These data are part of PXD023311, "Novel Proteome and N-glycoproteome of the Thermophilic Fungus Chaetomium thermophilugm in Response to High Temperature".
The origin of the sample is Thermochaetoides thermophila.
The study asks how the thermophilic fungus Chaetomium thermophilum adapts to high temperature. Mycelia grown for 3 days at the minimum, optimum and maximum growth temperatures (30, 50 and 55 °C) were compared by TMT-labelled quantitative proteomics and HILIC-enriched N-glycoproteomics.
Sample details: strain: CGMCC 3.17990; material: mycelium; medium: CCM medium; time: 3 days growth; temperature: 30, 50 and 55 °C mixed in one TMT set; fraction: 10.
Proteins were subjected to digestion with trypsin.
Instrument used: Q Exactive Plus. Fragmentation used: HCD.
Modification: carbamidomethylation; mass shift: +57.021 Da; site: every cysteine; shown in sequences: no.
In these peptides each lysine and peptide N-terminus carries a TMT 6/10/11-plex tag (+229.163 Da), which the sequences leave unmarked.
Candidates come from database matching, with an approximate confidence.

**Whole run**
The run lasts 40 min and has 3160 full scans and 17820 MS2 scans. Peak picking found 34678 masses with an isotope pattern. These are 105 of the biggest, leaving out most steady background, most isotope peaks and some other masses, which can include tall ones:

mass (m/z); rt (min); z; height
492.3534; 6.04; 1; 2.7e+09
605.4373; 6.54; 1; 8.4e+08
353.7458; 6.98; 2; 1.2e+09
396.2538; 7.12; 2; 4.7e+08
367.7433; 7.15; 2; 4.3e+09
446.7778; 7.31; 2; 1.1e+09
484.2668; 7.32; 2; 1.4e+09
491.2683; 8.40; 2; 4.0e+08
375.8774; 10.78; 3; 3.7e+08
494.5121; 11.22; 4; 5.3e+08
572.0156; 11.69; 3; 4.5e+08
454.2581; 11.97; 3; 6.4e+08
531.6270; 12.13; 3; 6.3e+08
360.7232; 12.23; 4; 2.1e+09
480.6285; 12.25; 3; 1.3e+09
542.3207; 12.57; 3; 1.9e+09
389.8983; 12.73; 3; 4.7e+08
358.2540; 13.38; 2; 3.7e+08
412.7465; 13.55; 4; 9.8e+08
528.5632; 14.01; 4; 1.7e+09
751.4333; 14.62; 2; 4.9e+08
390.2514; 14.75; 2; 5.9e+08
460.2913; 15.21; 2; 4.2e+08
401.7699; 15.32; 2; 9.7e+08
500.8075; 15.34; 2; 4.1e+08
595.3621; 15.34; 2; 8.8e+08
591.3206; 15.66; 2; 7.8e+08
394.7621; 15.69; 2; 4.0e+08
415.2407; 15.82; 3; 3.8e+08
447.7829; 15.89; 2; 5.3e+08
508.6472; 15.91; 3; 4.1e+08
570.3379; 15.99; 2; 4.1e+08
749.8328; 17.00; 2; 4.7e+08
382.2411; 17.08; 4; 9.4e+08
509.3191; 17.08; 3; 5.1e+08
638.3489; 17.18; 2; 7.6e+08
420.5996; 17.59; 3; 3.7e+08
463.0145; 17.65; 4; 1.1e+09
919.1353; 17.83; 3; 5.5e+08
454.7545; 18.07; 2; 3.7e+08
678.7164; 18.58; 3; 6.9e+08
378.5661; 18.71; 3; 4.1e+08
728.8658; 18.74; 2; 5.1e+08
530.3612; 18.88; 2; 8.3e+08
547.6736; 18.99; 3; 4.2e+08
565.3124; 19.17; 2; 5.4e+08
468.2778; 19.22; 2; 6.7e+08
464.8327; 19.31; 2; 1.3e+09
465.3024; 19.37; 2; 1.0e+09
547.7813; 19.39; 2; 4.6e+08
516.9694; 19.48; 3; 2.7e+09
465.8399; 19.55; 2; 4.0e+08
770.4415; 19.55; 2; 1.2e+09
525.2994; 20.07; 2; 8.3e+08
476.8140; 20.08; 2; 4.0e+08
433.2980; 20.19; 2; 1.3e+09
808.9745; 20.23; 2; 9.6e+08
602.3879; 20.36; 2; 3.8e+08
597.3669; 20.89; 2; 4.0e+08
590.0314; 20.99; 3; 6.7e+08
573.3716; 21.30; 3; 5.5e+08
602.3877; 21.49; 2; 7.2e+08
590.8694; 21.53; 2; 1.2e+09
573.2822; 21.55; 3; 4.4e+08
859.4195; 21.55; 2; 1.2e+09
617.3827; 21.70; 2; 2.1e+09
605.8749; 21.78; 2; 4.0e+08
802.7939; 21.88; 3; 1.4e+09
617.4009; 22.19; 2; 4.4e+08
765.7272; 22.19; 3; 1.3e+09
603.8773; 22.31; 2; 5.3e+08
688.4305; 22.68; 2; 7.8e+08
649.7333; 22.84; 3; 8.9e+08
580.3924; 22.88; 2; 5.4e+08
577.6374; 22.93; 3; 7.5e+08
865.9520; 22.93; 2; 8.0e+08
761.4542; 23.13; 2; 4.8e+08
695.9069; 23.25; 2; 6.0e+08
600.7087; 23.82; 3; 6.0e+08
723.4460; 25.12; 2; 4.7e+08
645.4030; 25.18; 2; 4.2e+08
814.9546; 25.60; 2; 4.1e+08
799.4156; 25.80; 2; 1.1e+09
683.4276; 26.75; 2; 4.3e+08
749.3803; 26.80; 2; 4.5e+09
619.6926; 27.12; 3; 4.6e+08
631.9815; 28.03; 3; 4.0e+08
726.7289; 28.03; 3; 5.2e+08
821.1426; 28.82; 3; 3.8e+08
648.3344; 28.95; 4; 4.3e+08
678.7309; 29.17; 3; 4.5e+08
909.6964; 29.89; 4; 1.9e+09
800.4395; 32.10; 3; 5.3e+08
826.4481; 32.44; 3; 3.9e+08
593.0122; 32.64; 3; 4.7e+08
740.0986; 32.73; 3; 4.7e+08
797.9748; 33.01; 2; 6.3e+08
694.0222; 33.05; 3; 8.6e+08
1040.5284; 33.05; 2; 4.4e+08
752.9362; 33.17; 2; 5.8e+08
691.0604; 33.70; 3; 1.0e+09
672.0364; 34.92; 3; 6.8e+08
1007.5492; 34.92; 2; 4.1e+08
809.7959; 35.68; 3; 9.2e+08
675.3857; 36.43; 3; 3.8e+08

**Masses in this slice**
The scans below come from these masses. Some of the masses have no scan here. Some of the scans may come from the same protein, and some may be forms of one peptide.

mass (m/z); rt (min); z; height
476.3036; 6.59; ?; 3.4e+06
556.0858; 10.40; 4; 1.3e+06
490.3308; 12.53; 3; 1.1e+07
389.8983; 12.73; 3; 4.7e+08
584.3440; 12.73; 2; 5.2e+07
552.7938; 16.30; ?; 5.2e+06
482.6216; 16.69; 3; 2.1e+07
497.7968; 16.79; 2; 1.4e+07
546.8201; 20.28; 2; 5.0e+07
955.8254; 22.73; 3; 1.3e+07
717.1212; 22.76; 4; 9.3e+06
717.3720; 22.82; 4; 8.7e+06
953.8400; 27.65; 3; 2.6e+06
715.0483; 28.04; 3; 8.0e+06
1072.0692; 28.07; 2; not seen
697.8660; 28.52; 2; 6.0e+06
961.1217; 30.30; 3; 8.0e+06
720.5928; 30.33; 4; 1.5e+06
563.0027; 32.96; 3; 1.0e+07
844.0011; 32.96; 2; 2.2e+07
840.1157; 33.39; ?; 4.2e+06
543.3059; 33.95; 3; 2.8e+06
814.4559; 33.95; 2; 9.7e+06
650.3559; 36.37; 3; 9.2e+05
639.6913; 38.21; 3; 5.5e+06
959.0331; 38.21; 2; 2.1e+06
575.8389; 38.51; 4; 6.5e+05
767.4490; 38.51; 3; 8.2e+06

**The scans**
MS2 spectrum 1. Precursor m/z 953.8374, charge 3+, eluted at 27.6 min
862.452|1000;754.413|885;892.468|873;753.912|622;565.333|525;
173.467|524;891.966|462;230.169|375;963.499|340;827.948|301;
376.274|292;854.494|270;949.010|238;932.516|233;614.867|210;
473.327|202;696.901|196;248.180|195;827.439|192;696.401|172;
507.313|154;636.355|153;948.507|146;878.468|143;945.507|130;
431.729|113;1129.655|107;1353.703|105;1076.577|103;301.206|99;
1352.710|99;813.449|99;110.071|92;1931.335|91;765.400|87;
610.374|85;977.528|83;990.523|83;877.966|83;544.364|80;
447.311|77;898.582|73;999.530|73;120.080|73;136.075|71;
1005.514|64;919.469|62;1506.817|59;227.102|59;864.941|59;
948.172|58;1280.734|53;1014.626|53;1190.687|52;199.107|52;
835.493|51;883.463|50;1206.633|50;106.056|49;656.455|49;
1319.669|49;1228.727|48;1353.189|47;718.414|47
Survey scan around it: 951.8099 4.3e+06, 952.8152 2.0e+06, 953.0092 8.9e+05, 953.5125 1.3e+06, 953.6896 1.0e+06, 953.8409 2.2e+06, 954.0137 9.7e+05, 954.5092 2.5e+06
First choice: IKENADVYDFELTPEEMK isolated at M+1 (high, 99%)
Protein: Aldo-keto reductase-like protein (CTHT_0071880, G0SFR8, Chaetomium thermophilum)
Explained peaks:
120.080 F immonium
136.075 Y immonium
199.107 internal TP
227.102 internal PE
230.169 intact tag
376.274 y(1)
431.729 y(5)^2
507.313 y(2)
565.333 b(6)^2
614.867 b(7)^2
636.355 y(3)
696.401 b(8)^2
696.901 b(8)^2 isotope
753.912 b(9)^2
754.413 b(9)^2 isotope
765.400 y(4)
827.439 b(10)^2
827.948 b(10)^2 isotope
862.452 y(5)
891.966 b(11)^2
892.468 b(11)^2 isotope
948.507 b(12)^2
949.010 b(12)^2 isotope
963.499 y(6)
990.523 b(13)-NH3^2
1014.626 b(5)
1076.577 y(7)
1129.655 b(6)
1228.727 b(7)
1506.817 b(9)

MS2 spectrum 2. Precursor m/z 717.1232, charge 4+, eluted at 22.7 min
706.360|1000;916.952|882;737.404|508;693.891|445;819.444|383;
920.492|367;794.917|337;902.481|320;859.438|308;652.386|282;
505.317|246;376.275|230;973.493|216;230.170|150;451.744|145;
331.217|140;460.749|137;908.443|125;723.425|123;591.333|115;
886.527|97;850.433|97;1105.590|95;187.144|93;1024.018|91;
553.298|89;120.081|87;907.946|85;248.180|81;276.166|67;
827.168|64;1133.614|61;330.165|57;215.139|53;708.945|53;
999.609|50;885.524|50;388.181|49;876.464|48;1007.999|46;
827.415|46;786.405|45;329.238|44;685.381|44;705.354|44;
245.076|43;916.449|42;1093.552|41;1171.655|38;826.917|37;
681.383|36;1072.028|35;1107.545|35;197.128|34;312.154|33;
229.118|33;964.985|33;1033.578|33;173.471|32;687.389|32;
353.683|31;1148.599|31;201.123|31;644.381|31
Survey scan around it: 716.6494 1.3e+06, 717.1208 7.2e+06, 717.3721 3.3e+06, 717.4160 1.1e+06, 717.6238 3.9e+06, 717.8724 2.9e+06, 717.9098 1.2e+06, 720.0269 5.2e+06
First choice: TPYDITIDEDSPRPGQQAFEK (high, 99%)
Protein: Phosphotransferase (CTHT_0057190, G0SCG9, Chaetomium thermophilum)
Explained peaks:
120.081 F immonium
187.144 internal IT-CO
197.128 internal IT-H2O
201.123 internal DI-CO
215.139 internal IT
229.118 internal DI
230.170 intact tag
245.076 internal DE
312.154 internal DIT-H2O
330.165 internal DIT
331.217 b(1)
376.275 y(1)
505.317 y(2)
591.333 b(3)
652.386 y(3)
693.891 y(10)^2
706.360 b(4)
723.425 y(4)
737.404 y(11)^2
786.405 y(12)-NH3^2
794.917 y(12)^2
819.444 b(5)
850.433 y(13)-H2O^2
859.438 y(13)^2
902.481 b(6)-H2O
907.946 y(14)-H2O^2
908.443 y(14)-NH3^2
916.952 y(14)^2
920.492 b(6)
964.985 y(15)-NH3^2
973.493 y(15)^2
1007.999 b(16)^2
1024.018 y(16)^2
1033.578 b(7)
1072.028 b(17)^2
1107.545 b(18)^2
1133.614 y(8)
1148.599 b(8)

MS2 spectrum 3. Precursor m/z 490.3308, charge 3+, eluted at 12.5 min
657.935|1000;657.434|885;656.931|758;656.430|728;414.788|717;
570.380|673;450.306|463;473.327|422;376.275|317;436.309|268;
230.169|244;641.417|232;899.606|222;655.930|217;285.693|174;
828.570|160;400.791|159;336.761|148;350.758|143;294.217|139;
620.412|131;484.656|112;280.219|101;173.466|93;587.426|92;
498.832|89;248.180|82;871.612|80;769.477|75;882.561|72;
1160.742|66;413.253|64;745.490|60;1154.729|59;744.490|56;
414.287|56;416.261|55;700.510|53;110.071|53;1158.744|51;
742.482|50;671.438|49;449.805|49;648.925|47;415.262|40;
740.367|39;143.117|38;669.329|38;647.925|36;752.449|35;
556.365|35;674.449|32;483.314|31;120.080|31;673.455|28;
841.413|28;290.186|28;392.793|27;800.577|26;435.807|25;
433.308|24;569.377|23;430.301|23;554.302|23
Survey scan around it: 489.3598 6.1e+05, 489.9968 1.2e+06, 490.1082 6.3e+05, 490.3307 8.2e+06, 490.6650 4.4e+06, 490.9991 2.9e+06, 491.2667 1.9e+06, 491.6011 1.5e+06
First choice: KIQAPPK (high, 99%)
Protein: Putative transcription factor (CTHT_0036900, G0S7M9, Chaetomium thermophilum)
Explained peaks:
230.169 intact tag
285.693 y(3)^2
294.217 b(1)^2
350.758 b(2)^2
376.275 y(1)
414.788 b(3)^2
450.306 b(4)^2
473.327 y(2)
484.656 parent-NH3^3
498.832 b(5)^2
570.380 y(3)
587.426 b(1)
641.417 y(4)
700.510 b(2)
752.449 y(5)-NH3
769.477 y(5)
800.577 a(3)
828.570 b(3)
871.612 a(4)
882.561 y(6)
899.606 b(4)

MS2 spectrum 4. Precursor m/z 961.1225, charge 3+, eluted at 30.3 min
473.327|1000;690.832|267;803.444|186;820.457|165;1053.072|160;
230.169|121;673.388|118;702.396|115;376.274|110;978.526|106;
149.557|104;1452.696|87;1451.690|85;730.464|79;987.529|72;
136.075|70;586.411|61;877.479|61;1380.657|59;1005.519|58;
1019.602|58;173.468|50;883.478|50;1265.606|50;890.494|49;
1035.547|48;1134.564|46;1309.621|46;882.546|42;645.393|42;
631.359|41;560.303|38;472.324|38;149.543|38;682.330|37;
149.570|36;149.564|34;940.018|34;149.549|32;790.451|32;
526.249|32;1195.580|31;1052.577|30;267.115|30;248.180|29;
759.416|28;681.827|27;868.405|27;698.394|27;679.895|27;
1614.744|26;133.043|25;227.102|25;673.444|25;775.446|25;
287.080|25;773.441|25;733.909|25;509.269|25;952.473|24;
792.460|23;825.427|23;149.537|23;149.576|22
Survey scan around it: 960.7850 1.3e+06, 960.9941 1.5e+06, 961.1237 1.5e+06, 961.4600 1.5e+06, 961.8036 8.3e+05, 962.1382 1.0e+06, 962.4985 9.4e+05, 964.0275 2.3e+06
First choice: IGCIFGTGCNAAYMEDCGSIPK isolated at M+2 (high, 99%)
Protein: Phosphotransferase (CTHT_0057190, G0SCG9, Chaetomium thermophilum)
Explained peaks:
133.043 C(cam) immonium
136.075 Y immonium
230.169 intact tag
376.274 y(1)
473.327 y(2)
560.303 b(3)
586.411 y(3)
645.393 a(4)
673.388 b(4)
673.444 y(4)
730.464 y(5)
792.460 a(5)
820.457 b(5)
877.479 b(6)
890.494 y(6)
978.526 b(7)
1005.519 y(7)
1035.547 b(8)
1134.564 y(8)
1195.580 b(9)
1265.606 y(9)
1309.621 b(10)
1380.657 b(11)
1451.690 b(12)
1452.696 b(12) isotope
1614.744 b(13)

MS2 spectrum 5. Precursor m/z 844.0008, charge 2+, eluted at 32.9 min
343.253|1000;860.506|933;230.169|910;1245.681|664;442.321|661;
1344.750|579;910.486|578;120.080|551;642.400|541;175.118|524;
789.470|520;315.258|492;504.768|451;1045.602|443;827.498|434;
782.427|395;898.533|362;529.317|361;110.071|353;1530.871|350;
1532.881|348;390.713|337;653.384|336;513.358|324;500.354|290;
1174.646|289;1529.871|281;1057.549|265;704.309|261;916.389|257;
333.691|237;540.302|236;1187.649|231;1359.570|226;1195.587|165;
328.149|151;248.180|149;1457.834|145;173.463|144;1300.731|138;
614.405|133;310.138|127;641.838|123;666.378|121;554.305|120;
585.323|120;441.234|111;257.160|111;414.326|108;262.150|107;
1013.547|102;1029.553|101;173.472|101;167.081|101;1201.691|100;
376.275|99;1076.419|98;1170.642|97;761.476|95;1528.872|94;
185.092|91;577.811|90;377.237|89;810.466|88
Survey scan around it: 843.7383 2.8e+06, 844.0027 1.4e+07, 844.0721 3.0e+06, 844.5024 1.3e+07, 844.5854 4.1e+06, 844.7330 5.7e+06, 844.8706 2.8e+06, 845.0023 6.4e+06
First choice: LVAEFAPTELIVR (high, 99%)
Protein: Bola-like protein (CTHT_0039840, G0S8P2, Chaetomium thermophilum)
Explained peaks:
120.080 F immonium
175.118 y(1)
230.169 intact tag
257.160 y(2)-NH3
310.138 internal PTE-H2O
315.258 a(1)
328.149 internal PTE
343.253 b(1)
414.326 a(2)
441.234 internal PTEL
442.321 b(2)
500.354 y(4)
513.358 b(3)
614.405 a(4)
642.400 b(4)
653.384 internal PTELIV
761.476 a(5)
789.470 b(5)
810.466 y(7)-NH3
827.498 y(7)
860.506 b(6)
898.533 y(8)
1045.602 y(9)
1174.646 y(10)
1187.649 b(9)
1245.681 y(11)
1300.731 b(10)
1344.750 y(12)

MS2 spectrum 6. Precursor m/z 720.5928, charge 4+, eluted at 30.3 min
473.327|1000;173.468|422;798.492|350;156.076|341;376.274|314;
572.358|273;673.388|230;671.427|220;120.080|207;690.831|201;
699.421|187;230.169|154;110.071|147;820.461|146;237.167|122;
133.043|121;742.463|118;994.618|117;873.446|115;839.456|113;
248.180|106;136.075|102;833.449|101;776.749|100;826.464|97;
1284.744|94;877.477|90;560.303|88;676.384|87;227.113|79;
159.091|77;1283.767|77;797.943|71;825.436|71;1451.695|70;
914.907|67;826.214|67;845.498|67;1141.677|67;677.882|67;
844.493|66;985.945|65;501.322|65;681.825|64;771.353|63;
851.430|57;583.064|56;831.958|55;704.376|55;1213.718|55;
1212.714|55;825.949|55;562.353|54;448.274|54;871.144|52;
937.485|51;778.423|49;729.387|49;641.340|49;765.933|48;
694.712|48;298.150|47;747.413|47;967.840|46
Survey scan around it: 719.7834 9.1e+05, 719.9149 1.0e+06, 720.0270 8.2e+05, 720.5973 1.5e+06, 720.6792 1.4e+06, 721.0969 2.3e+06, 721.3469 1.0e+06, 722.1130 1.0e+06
First choice: IGCIFGTGCNAAYMEDCGSIPK (fairly high, 90%)
Protein: Phosphotransferase (CTHT_0057190, G0SCG9, Chaetomium thermophilum)
Explained peaks:
120.080 F immonium
133.043 C(cam) immonium
136.075 Y immonium
230.169 intact tag
237.167 y(2)^2
376.274 y(1)
473.327 y(2)
560.303 b(3)
673.388 b(4)
820.461 b(5)
877.477 b(6)
1451.695 b(12)

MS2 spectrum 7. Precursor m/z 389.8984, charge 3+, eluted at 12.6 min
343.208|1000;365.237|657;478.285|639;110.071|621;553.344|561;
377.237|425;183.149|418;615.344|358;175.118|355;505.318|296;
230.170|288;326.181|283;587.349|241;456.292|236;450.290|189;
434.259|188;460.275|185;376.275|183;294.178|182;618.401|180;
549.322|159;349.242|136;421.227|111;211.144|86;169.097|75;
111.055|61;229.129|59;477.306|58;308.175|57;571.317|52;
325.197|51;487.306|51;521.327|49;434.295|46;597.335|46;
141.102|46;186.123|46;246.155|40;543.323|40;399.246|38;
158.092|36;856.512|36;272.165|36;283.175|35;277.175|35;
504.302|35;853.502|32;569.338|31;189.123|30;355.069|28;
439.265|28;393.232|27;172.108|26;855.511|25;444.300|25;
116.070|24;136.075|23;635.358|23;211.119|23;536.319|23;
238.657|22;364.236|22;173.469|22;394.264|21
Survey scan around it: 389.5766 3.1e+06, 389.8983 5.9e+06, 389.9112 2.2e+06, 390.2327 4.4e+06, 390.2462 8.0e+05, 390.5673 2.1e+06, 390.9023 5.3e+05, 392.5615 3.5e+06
First choice: FTHPLPAR (high, 99%)
Protein: 60S ribosomal protein l33-like protein (CTHT_0057640, G0SCL3, Chaetomium thermophilum)
Explained peaks:
110.071 H immonium
141.102 internal PA-CO
158.092 y(1)-NH3
169.097 internal PA
172.108 y(3)^2
175.118 y(1)
183.149 internal PL-CO
211.144 internal PL
229.129 y(2)-NH3
230.170 intact tag
246.155 y(2)
277.175 y(5)^2
308.175 b(3)^2
325.197 y(3)-H2O
326.181 y(3)-NH3
343.208 y(3)
349.242 a(1)
377.237 b(1)
439.265 y(4)-NH3
450.290 a(2)
456.292 y(4)
460.275 b(2)-H2O
478.285 b(2)
536.319 y(5)-NH3
553.344 y(5)
587.349 a(3)
597.335 b(3)-H2O
615.344 b(3)

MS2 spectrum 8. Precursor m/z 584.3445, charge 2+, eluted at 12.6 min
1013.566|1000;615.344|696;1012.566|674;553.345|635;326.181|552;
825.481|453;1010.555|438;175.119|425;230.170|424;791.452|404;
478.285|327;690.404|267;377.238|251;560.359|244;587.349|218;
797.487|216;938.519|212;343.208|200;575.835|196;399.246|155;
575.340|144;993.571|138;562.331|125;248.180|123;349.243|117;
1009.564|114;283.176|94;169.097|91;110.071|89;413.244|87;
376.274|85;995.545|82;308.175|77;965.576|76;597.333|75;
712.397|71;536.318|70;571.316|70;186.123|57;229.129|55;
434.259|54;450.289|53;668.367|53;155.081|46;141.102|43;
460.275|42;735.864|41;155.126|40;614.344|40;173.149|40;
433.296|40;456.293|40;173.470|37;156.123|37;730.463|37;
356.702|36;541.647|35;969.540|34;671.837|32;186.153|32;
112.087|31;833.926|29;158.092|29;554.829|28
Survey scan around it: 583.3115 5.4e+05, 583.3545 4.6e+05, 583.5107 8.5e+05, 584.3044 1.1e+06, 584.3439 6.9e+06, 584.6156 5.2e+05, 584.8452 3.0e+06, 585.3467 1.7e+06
The same neutral mass as scan 7, in a different charge state and at about the same time. The peaks in common include scan 7's b(1), b(2), b(3), y(1), y(3), y(4) and y(5).
First choice: FTHPLPAR (high, 99%)
Protein: 60S ribosomal protein l33-like protein (CTHT_0057640, G0SCL3, Chaetomium thermophilum)
Explained peaks:
110.071 H immonium
112.087 R-NH3 immonium
141.102 internal PA-CO
158.092 y(1)-NH3
169.097 internal PA
175.119 y(1)
229.129 y(2)-NH3
230.170 intact tag
326.181 y(3)-NH3
343.208 y(3)
349.243 a(1)
356.702 b(4)^2
377.238 b(1)
413.244 b(5)^2
450.289 a(2)
456.293 y(4)
460.275 b(2)-H2O
478.285 b(2)
536.318 y(5)-NH3
553.345 y(5)
575.340 parent-H2O^2
575.835 parent-NH3^2
587.349 a(3)
597.333 b(3)-H2O
615.344 b(3)
690.404 y(6)
712.397 b(4)
791.452 y(7)
797.487 a(5)
825.481 b(5)
965.576 a(7)
993.571 b(7)

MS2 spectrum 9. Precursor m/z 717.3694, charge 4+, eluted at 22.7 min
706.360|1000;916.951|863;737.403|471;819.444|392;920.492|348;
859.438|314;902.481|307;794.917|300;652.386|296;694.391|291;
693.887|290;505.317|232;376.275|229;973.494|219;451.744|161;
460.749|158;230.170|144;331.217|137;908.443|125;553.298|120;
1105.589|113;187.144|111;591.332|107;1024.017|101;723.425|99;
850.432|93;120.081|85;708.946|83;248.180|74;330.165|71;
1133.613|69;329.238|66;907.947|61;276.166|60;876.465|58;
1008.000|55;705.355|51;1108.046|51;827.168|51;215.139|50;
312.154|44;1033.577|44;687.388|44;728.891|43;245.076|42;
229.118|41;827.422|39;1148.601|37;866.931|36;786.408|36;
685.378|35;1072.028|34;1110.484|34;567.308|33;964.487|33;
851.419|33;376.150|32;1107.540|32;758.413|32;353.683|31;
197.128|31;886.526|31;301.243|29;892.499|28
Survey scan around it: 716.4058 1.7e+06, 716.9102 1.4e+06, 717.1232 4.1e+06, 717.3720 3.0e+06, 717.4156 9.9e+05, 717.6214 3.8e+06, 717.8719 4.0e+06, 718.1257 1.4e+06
First choice: TPYDITIDEDSPRPGQQAFEK isolated at M+1 (high, 99%)
Protein: Phosphotransferase (CTHT_0057190, G0SCG9, Chaetomium thermophilum)
Explained peaks:
120.081 F immonium
187.144 internal IT-CO
197.128 internal IT-H2O
215.139 internal IT
229.118 internal DI
230.170 intact tag
245.076 internal DE
312.154 internal DIT-H2O
330.165 internal DIT
331.217 b(1)
376.150 internal PYD
376.275 y(1)
505.317 y(2)
567.308 y(8)^2
591.332 b(3)
652.386 y(3)
685.378 y(10)-NH3^2
693.887 y(10)^2
694.391 y(10)^2 isotope
706.360 b(4)
723.425 y(4)
728.891 y(11)-NH3^2
737.403 y(11)^2
786.408 y(12)-NH3^2
794.917 y(12)^2
819.444 b(5)
850.432 y(13)-H2O^2
859.438 y(13)^2
866.931 b(13)^2
892.499 a(6)
902.481 b(6)-H2O
907.947 y(14)-H2O^2
908.443 y(14)-NH3^2
916.951 y(14)^2
920.492 b(6)
964.487 y(15)-H2O^2
973.494 y(15)^2
1008.000 b(16)^2
1024.017 y(16)^2
1033.577 b(7)
1072.028 b(17)^2
1107.540 b(18)^2
1108.046 b(18)^2 isotope
1133.613 y(8)
1148.601 b(8)

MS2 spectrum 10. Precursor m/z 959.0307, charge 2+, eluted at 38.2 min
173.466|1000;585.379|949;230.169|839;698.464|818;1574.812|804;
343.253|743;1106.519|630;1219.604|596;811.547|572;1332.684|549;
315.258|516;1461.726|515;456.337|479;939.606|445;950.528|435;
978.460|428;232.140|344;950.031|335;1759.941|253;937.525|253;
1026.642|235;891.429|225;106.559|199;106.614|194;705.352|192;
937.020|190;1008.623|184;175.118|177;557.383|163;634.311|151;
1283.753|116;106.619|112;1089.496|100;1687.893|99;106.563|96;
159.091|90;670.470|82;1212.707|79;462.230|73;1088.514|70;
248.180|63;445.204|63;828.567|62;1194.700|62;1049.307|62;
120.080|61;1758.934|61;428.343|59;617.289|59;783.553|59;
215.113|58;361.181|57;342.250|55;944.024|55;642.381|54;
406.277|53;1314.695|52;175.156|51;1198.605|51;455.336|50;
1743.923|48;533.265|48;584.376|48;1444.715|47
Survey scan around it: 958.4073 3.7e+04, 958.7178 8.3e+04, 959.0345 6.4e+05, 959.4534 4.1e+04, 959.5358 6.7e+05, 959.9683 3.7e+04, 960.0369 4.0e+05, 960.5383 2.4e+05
First choice: ILELIQSWATATEGR (high, 99%)
Protein: Vacuolar protein sorting-associated protein 27 (CTHT_0044300, G0S926, Chaetomium thermophilum)
Explained peaks:
159.091 W immonium
175.118 y(1)
215.113 y(2)-NH3
230.169 intact tag
232.140 y(2)
315.258 a(1)
343.253 b(1)
361.181 y(3)
428.343 a(2)
445.204 y(4)-NH3
456.337 b(2)
462.230 y(4)
533.265 y(5)
557.383 a(3)
585.379 b(3)
617.289 y(6)-NH3
634.311 y(6)
670.470 a(4)
698.464 b(4)
705.352 y(7)
783.553 a(5)
811.547 b(5)
891.429 y(8)
939.606 b(6)
950.031 parent-H2O^2
950.528 parent-NH3^2
978.460 y(9)
1008.623 b(7)-H2O
1026.642 b(7)
1088.514 y(10)-H2O
1089.496 y(10)-NH3
1106.519 y(10)
1194.700 b(8)-H2O
1212.707 b(8)
1219.604 y(11)
1283.753 b(9)
1332.684 y(12)
1461.726 y(13)
1574.812 y(14)

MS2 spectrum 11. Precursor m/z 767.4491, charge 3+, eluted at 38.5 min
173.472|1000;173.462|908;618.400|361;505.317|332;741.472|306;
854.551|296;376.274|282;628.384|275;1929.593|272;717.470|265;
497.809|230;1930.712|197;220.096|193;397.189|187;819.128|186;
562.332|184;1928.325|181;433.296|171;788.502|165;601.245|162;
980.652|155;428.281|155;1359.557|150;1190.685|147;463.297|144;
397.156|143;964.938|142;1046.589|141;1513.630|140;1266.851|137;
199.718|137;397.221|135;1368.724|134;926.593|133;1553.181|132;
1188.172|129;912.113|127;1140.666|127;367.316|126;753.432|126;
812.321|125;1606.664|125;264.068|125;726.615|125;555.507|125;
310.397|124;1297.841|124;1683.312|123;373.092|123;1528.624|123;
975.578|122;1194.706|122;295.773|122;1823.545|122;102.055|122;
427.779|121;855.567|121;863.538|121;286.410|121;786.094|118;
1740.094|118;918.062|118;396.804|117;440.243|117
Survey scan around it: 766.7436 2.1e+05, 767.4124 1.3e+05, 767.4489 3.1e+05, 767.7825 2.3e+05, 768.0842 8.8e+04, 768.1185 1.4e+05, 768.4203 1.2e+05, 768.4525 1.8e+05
First choice: EVAVLIASEIEEAVIEK (high, 99%)
Protein: Copper-exporting ATPase-like protein (CTHT_0043360, G0S8T9, Chaetomium thermophilum)
Explained peaks:
102.055 E immonium
376.274 y(1)
505.317 y(2)
618.400 y(3)
628.384 b(4)
717.470 y(4)
741.472 b(5)
788.502 y(5)
854.551 b(6)
1046.589 y(7)

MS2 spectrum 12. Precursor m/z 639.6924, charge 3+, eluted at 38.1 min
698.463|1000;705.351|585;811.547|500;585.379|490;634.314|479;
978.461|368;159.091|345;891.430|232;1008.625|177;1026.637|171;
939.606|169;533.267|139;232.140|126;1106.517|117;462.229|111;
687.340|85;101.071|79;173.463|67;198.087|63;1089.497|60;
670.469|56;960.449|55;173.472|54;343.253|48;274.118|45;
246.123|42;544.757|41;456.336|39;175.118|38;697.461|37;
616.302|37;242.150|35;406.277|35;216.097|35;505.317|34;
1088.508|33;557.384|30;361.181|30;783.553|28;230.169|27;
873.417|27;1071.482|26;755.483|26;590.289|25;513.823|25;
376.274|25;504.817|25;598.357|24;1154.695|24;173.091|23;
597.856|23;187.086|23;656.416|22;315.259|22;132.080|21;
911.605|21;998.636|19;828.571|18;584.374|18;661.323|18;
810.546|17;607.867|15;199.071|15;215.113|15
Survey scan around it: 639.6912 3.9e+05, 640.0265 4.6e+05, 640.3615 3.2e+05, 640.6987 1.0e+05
The same neutral mass as scan 10, in a different charge state and at about the same time. The peaks in common include that scan's y(3), y(4), y(5), y(6), y(7), y(8), y(9) and y(10).
First choice: ILELIQSWATATEGR (high, 99%)
Protein: Vacuolar protein sorting-associated protein 27 (CTHT_0044300, G0S926, Chaetomium thermophilum)
Explained peaks:
101.071 Q immonium
159.091 W immonium
173.091 internal AT
175.118 y(1)
198.087 internal QS-H2O
215.113 y(2)-NH3
216.097 internal QS
230.169 intact tag
232.140 y(2)
242.150 internal IQ
246.123 internal SW-CO
274.118 internal SW
315.259 a(1)
343.253 b(1)
361.181 y(3)
456.336 b(2)
462.229 y(4)
533.267 y(5)
544.757 y(10)-H2O^2
557.384 a(3)
585.379 b(3)
616.302 y(6)-H2O
634.314 y(6)
670.469 a(4)
687.340 y(7)-H2O
698.463 b(4)
705.351 y(7)
783.553 a(5)
811.547 b(5)
873.417 y(8)-H2O
891.430 y(8)
911.605 a(6)
939.606 b(6)
960.449 y(9)-H2O
978.461 y(9)
998.636 a(7)
1008.625 b(7)-H2O
1026.637 b(7)
1088.508 y(10)-H2O
1089.497 y(10)-NH3
1106.517 y(10)

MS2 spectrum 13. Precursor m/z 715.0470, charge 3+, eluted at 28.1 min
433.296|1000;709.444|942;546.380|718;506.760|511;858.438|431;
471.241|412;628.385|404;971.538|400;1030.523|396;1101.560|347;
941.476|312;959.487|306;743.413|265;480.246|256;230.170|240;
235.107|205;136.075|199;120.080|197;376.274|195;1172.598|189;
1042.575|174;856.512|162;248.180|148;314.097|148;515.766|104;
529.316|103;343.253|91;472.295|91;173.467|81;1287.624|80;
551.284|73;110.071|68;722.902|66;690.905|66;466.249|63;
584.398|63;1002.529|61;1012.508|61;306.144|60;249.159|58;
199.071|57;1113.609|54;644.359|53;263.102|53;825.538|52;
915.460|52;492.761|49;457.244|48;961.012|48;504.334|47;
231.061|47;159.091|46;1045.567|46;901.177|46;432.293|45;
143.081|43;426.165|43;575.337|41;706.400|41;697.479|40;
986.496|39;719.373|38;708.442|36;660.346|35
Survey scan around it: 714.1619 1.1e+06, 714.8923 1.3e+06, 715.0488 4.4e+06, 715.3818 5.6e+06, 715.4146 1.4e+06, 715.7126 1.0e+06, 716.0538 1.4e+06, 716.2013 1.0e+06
First choice: IEGVDDTAAAN(+0.98)FYLGK (high, 99%)
Protein: 60S ribosomal protein l33-like protein (CTHT_0057640, G0SCL3, Chaetomium thermophilum)
Explained peaks:
120.080 F immonium
136.075 Y immonium
143.081 internal AA
230.170 intact tag
231.061 internal DD
235.107 internal N(+0.98)F-CO
263.102 internal N(+0.98)F
343.253 b(1)
376.274 y(1)
426.165 internal N(+0.98)FY
433.296 y(2)
472.295 b(2)
529.316 b(3)
546.380 y(3)
628.385 b(4)
709.444 y(4)
743.413 b(5)
856.512 y(5)
858.438 b(6)
941.476 b(7)-H2O
959.487 b(7)
971.538 y(6)
1002.529 a(8)
1012.508 b(8)-H2O
1030.523 b(8)
1042.575 y(7)
1101.560 b(9)
1113.609 y(8)
1172.598 b(10)
1287.624 b(11)

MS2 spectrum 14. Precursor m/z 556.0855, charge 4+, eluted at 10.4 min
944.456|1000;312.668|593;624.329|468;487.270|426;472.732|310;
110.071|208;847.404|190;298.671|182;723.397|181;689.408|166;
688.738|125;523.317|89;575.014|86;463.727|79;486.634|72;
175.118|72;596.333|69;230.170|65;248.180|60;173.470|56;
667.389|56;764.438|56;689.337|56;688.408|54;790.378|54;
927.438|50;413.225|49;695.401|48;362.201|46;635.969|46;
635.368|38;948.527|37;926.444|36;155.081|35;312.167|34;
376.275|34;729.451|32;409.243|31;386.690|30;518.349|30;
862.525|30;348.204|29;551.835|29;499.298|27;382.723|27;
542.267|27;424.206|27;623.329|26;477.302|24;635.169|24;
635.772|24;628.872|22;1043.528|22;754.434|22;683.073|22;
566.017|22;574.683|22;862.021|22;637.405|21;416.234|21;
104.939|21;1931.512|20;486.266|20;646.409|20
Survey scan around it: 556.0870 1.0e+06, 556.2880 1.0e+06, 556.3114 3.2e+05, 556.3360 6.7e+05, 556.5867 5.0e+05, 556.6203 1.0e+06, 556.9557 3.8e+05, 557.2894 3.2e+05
First choice: KEEAKPSPPAPVQR (fairly high, 90%)
Protein: Major facilitator superfamily (MFS) profile domain-containing protein (CTHT_0012630, G0S178, Chaetomium thermophilum)
Explained peaks:
175.118 y(1)
230.170 intact tag
382.723 y(7)^2
486.634 b(7)^3
499.298 y(4)
551.835 parent-NH3^4
575.014 b(10)^3
637.405 b(5)^2
667.389 y(6)
683.073 b(13)^3
729.451 b(7)^2
764.438 y(7)
862.021 b(10)^2
862.525 b(10)^2 isotope
948.527 y(9)
Probable co-eluting peptide: DAAHVPGTFEHTR/3 at m/z 556.29, with y(3) 413.225, b(2) 416.234, b(3) 487.270, y(4) 542.267, b(4) 624.329, y(5) 689.337, b(5) 723.397, y(6) 790.378, y(7) 847.404, y(8) 944.456, y(9) 1043.528

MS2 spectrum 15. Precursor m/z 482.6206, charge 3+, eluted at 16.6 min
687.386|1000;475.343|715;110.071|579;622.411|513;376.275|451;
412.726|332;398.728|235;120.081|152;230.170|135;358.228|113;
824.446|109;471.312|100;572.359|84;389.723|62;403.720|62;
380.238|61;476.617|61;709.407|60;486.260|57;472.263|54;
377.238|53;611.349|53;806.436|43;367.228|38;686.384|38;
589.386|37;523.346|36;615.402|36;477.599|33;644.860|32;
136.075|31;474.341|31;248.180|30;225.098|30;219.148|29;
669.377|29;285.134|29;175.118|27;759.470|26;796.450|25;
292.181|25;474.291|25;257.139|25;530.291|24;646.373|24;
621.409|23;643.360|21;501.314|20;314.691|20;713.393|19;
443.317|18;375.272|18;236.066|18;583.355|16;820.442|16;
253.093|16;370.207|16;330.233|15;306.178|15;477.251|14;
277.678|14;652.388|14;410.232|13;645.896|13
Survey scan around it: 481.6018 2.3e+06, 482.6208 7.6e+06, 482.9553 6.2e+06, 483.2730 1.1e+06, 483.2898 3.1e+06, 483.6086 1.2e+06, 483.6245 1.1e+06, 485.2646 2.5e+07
First choice: QITDHFVK (high, 99%)
Protein: Phosphotransferase (CTHT_0057190, G0SCG9, Chaetomium thermophilum)
Explained peaks:
110.071 H immonium
120.081 F immonium
225.098 internal DH-CO
230.170 intact tag
253.093 internal DH
257.139 internal HF-CO
285.134 internal HF
330.233 a(1)
358.228 b(1)
376.275 y(1)
380.238 y(4)^2
403.720 b(5)-H2O^2
412.726 b(5)^2
443.317 a(2)
471.312 b(2)
475.343 y(2)
476.617 parent-H2O^3
477.251 b(6)-H2O^2
486.260 b(6)^2
572.359 b(3)
622.411 y(3)
669.377 b(4)-H2O
687.386 b(4)
759.470 y(4)
796.450 a(5)
806.436 b(5)-H2O
824.446 b(5)

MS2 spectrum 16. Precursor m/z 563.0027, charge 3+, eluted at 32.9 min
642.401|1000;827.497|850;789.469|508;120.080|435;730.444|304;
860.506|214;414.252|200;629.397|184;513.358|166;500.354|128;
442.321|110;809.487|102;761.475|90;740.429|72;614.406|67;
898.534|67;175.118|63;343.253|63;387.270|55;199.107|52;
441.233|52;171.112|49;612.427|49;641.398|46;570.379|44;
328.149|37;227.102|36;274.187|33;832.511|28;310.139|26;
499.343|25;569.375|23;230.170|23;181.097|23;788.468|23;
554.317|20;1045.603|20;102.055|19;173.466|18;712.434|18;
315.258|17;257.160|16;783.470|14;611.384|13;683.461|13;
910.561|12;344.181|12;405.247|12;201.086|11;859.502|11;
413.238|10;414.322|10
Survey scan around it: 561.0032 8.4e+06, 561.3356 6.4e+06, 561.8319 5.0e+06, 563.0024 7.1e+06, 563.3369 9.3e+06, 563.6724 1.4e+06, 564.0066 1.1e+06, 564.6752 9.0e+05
Same neutral mass as scan 5, in a different charge state and at about the same time. The peaks in common include that scan's b(4), b(5), b(6), y(1), y(4), y(7), y(8) and y(9).
First choice: LVAEFAPTELIVR (high, 99%)
Protein: Bola-like protein (CTHT_0039840, G0S8P2, Chaetomium thermophilum)
Explained peaks:
102.055 E immonium
120.080 F immonium
171.112 internal VA
175.118 y(1)
181.097 internal PT-H2O
199.107 internal PT
201.086 internal AE
230.170 intact tag
257.160 y(2)-NH3
274.187 y(2)
310.139 internal PTE-H2O
315.258 a(1)
328.149 internal PTE
343.253 b(1)
344.181 internal TEL
387.270 y(3)
405.247 y(7)-H2O^2
414.252 y(7)^2
441.233 internal PTEL
442.321 b(2)
500.354 y(4)
513.358 b(3)
554.317 internal PTELI
611.384 y(5)-H2O
614.406 a(4)
629.397 y(5)
642.401 b(4)
712.434 y(6)-H2O
730.444 y(6)
761.475 a(5)
789.469 b(5)
809.487 y(7)-H2O
827.497 y(7)
832.511 a(6)
860.506 b(6)
898.534 y(8)
1045.603 y(9)

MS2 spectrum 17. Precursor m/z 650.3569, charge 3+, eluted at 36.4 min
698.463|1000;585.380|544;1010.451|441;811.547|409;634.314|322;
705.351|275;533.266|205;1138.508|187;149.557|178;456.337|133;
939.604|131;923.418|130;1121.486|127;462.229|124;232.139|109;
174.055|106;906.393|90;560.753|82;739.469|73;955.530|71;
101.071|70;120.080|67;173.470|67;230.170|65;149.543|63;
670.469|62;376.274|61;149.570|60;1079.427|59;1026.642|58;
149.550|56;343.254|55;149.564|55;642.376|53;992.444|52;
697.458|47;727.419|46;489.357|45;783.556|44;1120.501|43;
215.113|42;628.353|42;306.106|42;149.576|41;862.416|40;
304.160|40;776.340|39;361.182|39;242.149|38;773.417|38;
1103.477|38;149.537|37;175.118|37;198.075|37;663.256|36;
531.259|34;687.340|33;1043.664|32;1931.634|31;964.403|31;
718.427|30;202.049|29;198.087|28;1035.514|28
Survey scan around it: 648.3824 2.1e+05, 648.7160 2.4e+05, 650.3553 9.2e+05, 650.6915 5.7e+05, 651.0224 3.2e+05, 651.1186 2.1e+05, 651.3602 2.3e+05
Relative to scan 12, this peptide measures about 31.99 Da heavier. The peaks in common include scan 12's b(7), y(1), y(2), y(3), y(4), y(5), y(6) and y(7). Shifted by that mass: that scan's y(8) to 923.418, y(9) to 1010.451, y(10) to 1138.508.
First choice: ILELIQSW(+31.99)ATATEGR (fairly high, 90%)
Protein: Vacuolar protein sorting-associated protein 27 (CTHT_0044300, G0S926, Chaetomium thermophilum)
Explained peaks:
101.071 Q immonium
175.118 y(1)
215.113 y(2)-NH3
230.170 intact tag
232.139 y(2)
242.149 internal IQ
306.106 internal SW(+31.99)
343.254 b(1)
361.182 y(3)
456.337 b(2)
462.229 y(4)
533.266 y(5)
560.753 y(10)-H2O^2
585.380 b(3)
634.314 y(6)
670.469 a(4)
687.340 y(7)-H2O
698.463 b(4)
705.351 y(7)
783.556 a(5)
811.547 b(5)
906.393 y(8)-NH3
923.418 y(8)
939.604 b(6)
992.444 y(9)-H2O
1010.451 y(9)
1026.642 b(7)
1120.501 y(10)-H2O
1121.486 y(10)-NH3
1138.508 y(10)

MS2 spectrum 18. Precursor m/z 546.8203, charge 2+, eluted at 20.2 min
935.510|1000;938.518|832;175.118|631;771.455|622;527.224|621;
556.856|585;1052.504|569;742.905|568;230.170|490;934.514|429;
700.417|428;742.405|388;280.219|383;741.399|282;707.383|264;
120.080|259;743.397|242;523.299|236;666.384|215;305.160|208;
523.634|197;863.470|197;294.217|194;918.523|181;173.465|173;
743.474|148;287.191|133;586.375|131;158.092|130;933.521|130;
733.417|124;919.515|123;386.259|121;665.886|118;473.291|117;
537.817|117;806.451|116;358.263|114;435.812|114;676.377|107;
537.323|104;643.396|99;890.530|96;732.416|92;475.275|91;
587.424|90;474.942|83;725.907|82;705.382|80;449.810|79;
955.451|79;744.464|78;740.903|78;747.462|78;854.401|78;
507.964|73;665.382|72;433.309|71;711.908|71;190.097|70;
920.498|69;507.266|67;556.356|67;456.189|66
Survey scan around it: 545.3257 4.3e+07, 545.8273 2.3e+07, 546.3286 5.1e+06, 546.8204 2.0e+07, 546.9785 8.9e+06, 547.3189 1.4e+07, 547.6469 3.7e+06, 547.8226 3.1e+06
First choice: GVSLGGAFR (high, 99%)
Protein: Putative mitochondrial outer membrane beta-barrel protein (CTHT_0046540, G0S9N6, Chaetomium thermophilum)
Explained peaks:
120.080 F immonium
158.092 y(1)-NH3
175.118 y(1)
230.170 intact tag
287.191 b(1)
305.160 y(2)-NH3
358.263 a(2)
386.259 b(2)
473.291 b(3)
507.266 y(5)
537.817 parent-H2O^2
586.375 b(4)
643.396 b(5)
700.417 b(6)
707.383 y(7)
771.455 b(7)
806.451 y(8)
890.530 a(8)
918.523 b(8)

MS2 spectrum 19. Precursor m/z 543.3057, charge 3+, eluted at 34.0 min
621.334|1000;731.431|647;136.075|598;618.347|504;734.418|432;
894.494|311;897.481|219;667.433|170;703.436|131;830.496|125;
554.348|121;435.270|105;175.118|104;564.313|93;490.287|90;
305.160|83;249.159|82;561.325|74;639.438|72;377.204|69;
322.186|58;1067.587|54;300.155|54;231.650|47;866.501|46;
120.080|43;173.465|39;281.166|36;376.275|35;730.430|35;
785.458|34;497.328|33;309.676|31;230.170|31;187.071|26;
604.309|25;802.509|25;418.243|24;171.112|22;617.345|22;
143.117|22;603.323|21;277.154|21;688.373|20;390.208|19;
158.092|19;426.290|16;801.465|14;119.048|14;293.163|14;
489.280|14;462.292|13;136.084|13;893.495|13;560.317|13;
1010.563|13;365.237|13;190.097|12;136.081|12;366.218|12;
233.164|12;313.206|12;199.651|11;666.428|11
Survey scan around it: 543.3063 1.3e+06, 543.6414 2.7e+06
First choice: M(+15.99)IAGLYLGEIFR (high, 99%)
Protein: Phosphotransferase (CTHT_0057190, G0SCG9, Chaetomium thermophilum)
Explained peaks:
120.080 F immonium
136.075 Y immonium
143.117 internal GL-CO
158.092 y(1)-NH3
171.112 internal GL
175.118 y(1)
187.071 internal GE
230.170 intact tag
249.159 internal LY-CO
277.154 internal LY
300.155 internal LGE
305.160 y(2)-NH3
322.186 y(2)
377.204 b(1)
418.243 y(3)-NH3
426.290 b(2)-CH4SO
435.270 y(3)
462.292 a(2)
490.287 b(2)
497.328 b(3)-CH4SO
554.348 b(4)-CH4SO
561.325 b(3)
564.313 y(4)
603.323 y(5)-H2O
604.309 y(5)-NH3
618.347 b(4)
621.334 y(5)
667.433 b(5)-CH4SO
703.436 a(5)
731.431 b(5)
734.418 y(6)
830.496 b(6)-CH4SO
866.501 a(6)
894.494 b(6)
897.481 y(7)
1010.563 y(8)
1067.587 y(9)

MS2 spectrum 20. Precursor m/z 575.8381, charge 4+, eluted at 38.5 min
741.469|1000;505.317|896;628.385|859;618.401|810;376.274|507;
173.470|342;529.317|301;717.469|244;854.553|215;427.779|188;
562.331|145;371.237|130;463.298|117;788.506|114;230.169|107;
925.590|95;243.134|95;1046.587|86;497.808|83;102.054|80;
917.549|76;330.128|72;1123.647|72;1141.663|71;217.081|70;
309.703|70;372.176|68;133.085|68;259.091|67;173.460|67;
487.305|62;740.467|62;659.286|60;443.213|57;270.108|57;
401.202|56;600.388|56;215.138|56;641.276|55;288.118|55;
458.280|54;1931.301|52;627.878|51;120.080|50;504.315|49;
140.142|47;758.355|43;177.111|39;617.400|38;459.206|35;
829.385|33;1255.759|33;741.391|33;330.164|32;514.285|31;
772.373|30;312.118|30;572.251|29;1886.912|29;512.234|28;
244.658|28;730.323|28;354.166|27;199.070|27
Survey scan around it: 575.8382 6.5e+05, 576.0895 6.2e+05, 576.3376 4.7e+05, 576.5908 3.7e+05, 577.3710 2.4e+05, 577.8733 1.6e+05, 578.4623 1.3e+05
The same neutral mass as scan 11, in a different charge state and at about the same time. Recurring here: that scan's b(5), b(6), y(1), y(2), y(3), y(4), y(5) and y(7).
First choice: EVAVLIASEIEEAVIEK (high, 99%)
Protein: Copper-exporting ATPase-like protein (CTHT_0043360, G0S8T9, Chaetomium thermophilum)
Explained peaks:
102.054 E immonium
199.070 internal SE-H2O
215.138 internal EI-CO
217.081 internal SE
230.169 intact tag
243.134 internal EI
259.091 internal EE
270.108 internal ASE-H2O
288.118 internal ASE
309.703 y(3)^2
312.118 internal EEA-H2O
330.128 internal EEA
330.164 internal SEI
354.166 internal EIE-H2O
372.176 internal EIE
376.274 y(1)
401.202 internal IASE
443.213 internal IEEA
458.280 b(2)
459.206 internal SEIE
487.305 y(2)-H2O
505.317 y(2)
529.317 b(3)
600.388 y(3)-H2O
618.401 y(3)
628.385 b(4)
717.469 y(4)
741.469 b(5)
788.506 y(5)
854.553 b(6)
917.549 y(6)
925.590 b(7)
1046.587 y(7)
1123.647 b(9)-H2O
1141.663 b(9)

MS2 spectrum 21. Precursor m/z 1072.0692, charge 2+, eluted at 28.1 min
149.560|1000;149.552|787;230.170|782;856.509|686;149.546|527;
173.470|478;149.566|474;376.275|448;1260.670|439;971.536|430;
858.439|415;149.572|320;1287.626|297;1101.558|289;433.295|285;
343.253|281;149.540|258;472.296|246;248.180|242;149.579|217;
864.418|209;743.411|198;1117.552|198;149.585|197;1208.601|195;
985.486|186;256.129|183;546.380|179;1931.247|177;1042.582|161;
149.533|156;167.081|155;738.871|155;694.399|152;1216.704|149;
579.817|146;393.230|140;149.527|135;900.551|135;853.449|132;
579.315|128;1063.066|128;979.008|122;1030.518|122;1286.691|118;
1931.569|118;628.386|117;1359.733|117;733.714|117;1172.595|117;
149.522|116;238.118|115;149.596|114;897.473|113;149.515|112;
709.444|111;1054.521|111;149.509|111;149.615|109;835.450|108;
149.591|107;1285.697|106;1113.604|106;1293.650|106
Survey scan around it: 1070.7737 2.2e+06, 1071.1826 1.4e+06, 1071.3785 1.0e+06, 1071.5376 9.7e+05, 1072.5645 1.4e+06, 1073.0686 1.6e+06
Same neutral mass as scan 13, at another charge and at about the same time. Shared peaks include scan 13's y(1), y(2), y(3), y(4), y(5), y(6), y(7) and y(8).
First choice: IEGVDDTAAAN(+0.98)FYLGK (high, 99%)
Protein: 60S ribosomal protein l33-like protein (CTHT_0057640, G0SCL3, Chaetomium thermophilum)
Explained peaks:
230.170 intact tag
343.253 b(1)
376.275 y(1)
433.295 y(2)
472.296 b(2)
546.380 y(3)
628.386 b(4)
709.444 y(4)
743.411 b(5)
856.509 y(5)
858.439 b(6)
971.536 y(6)
1030.518 b(8)
1042.582 y(7)
1063.066 parent-H2O^2
1101.558 b(9)
1113.604 y(8)
1172.595 b(10)
1285.697 y(10)
1286.691 y(10) isotope
1287.626 b(11)

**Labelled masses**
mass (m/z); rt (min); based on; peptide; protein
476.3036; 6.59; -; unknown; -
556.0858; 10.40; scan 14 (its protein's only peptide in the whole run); KEEAKPSPPAPVQR; Major facilitator superfamily (MFS) profile domain-containing protein (G0S178) (rests on one peptide)
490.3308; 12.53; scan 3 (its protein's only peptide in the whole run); KIQAPPK; Putative transcription factor (G0S7M9) (rests on one peptide)
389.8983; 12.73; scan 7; FTHPLPAR; 60S ribosomal protein l33-like protein (G0SCL3)
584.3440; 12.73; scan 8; FTHPLPAR; 60S ribosomal protein l33-like protein (G0SCL3)
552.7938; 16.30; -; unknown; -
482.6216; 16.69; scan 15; QITDHFVK; Phosphotransferase (G0SCG9)
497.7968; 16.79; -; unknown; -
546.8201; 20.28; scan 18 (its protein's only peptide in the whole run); GVSLGGAFR; Putative mitochondrial outer membrane beta-barrel protein (G0S9N6) (rests on one peptide)
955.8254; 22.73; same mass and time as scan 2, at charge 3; TPYDITIDEDSPRPGQQAFEK; Phosphotransferase (G0SCG9)
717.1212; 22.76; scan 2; TPYDITIDEDSPRPGQQAFEK; Phosphotransferase (G0SCG9)
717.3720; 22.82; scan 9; TPYDITIDEDSPRPGQQAFEK isolated at M+1; Phosphotransferase (G0SCG9)
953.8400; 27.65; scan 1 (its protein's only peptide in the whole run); IKENADVYDFELTPEEMK isolated at M+1; Aldo-keto reductase-like protein (G0SFR8) (rests on one peptide)
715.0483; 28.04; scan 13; IEGVDDTAAAN(+0.98)FYLGK; 60S ribosomal protein l33-like protein (G0SCL3)
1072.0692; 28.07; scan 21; IEGVDDTAAAN(+0.98)FYLGK; 60S ribosomal protein l33-like protein (G0SCL3)
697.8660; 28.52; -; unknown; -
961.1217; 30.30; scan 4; IGCIFGTGCNAAYMEDCGSIPK isolated at M+2; Phosphotransferase (G0SCG9)
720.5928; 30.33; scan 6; IGCIFGTGCNAAYMEDCGSIPK; Phosphotransferase (G0SCG9)
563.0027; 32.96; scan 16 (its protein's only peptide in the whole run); LVAEFAPTELIVR; Bola-like protein (G0S8P2) (rests on one peptide)
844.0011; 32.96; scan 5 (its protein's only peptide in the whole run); LVAEFAPTELIVR; Bola-like protein (G0S8P2) (rests on one peptide)
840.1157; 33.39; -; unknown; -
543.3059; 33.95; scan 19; M(+15.99)IAGLYLGEIFR; Phosphotransferase (G0SCG9)
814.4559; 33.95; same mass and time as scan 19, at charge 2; M(+15.99)IAGLYLGEIFR; Phosphotransferase (G0SCG9)
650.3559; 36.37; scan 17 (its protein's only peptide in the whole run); ILELIQSW(+31.99)ATATEGR; Vacuolar protein sorting-associated protein 27 (G0S926) (rests on one peptide)
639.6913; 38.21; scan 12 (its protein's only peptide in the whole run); ILELIQSWATATEGR; Vacuolar protein sorting-associated protein 27 (G0S926) (rests on one peptide)
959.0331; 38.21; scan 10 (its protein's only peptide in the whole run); ILELIQSWATATEGR; Vacuolar protein sorting-associated protein 27 (G0S926) (rests on one peptide)
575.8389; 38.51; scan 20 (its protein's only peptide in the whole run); EVAVLIASEIEEAVIEK; Copper-exporting ATPase-like protein (G0S8T9) (rests on one peptide)
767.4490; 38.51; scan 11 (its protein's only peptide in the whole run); EVAVLIASEIEEAVIEK; Copper-exporting ATPase-like protein (G0S8T9) (rests on one peptide)

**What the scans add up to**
- Scans 2, 4, 6, 9, 15 and 19: 4 peptides of Phosphotransferase (CTHT_0057190, G0SCG9, Chaetomium thermophilum). These scans cover residues 45-52, 231-252 and 283-315 of its 494 residues.
- Scans 7, 8, 13 and 21: 2 peptides of 60S ribosomal protein l33-like protein (CTHT_0057640, G0SCL3, Chaetomium thermophilum). These scans cover residues 34-49 and 87-94 of its 109 residues.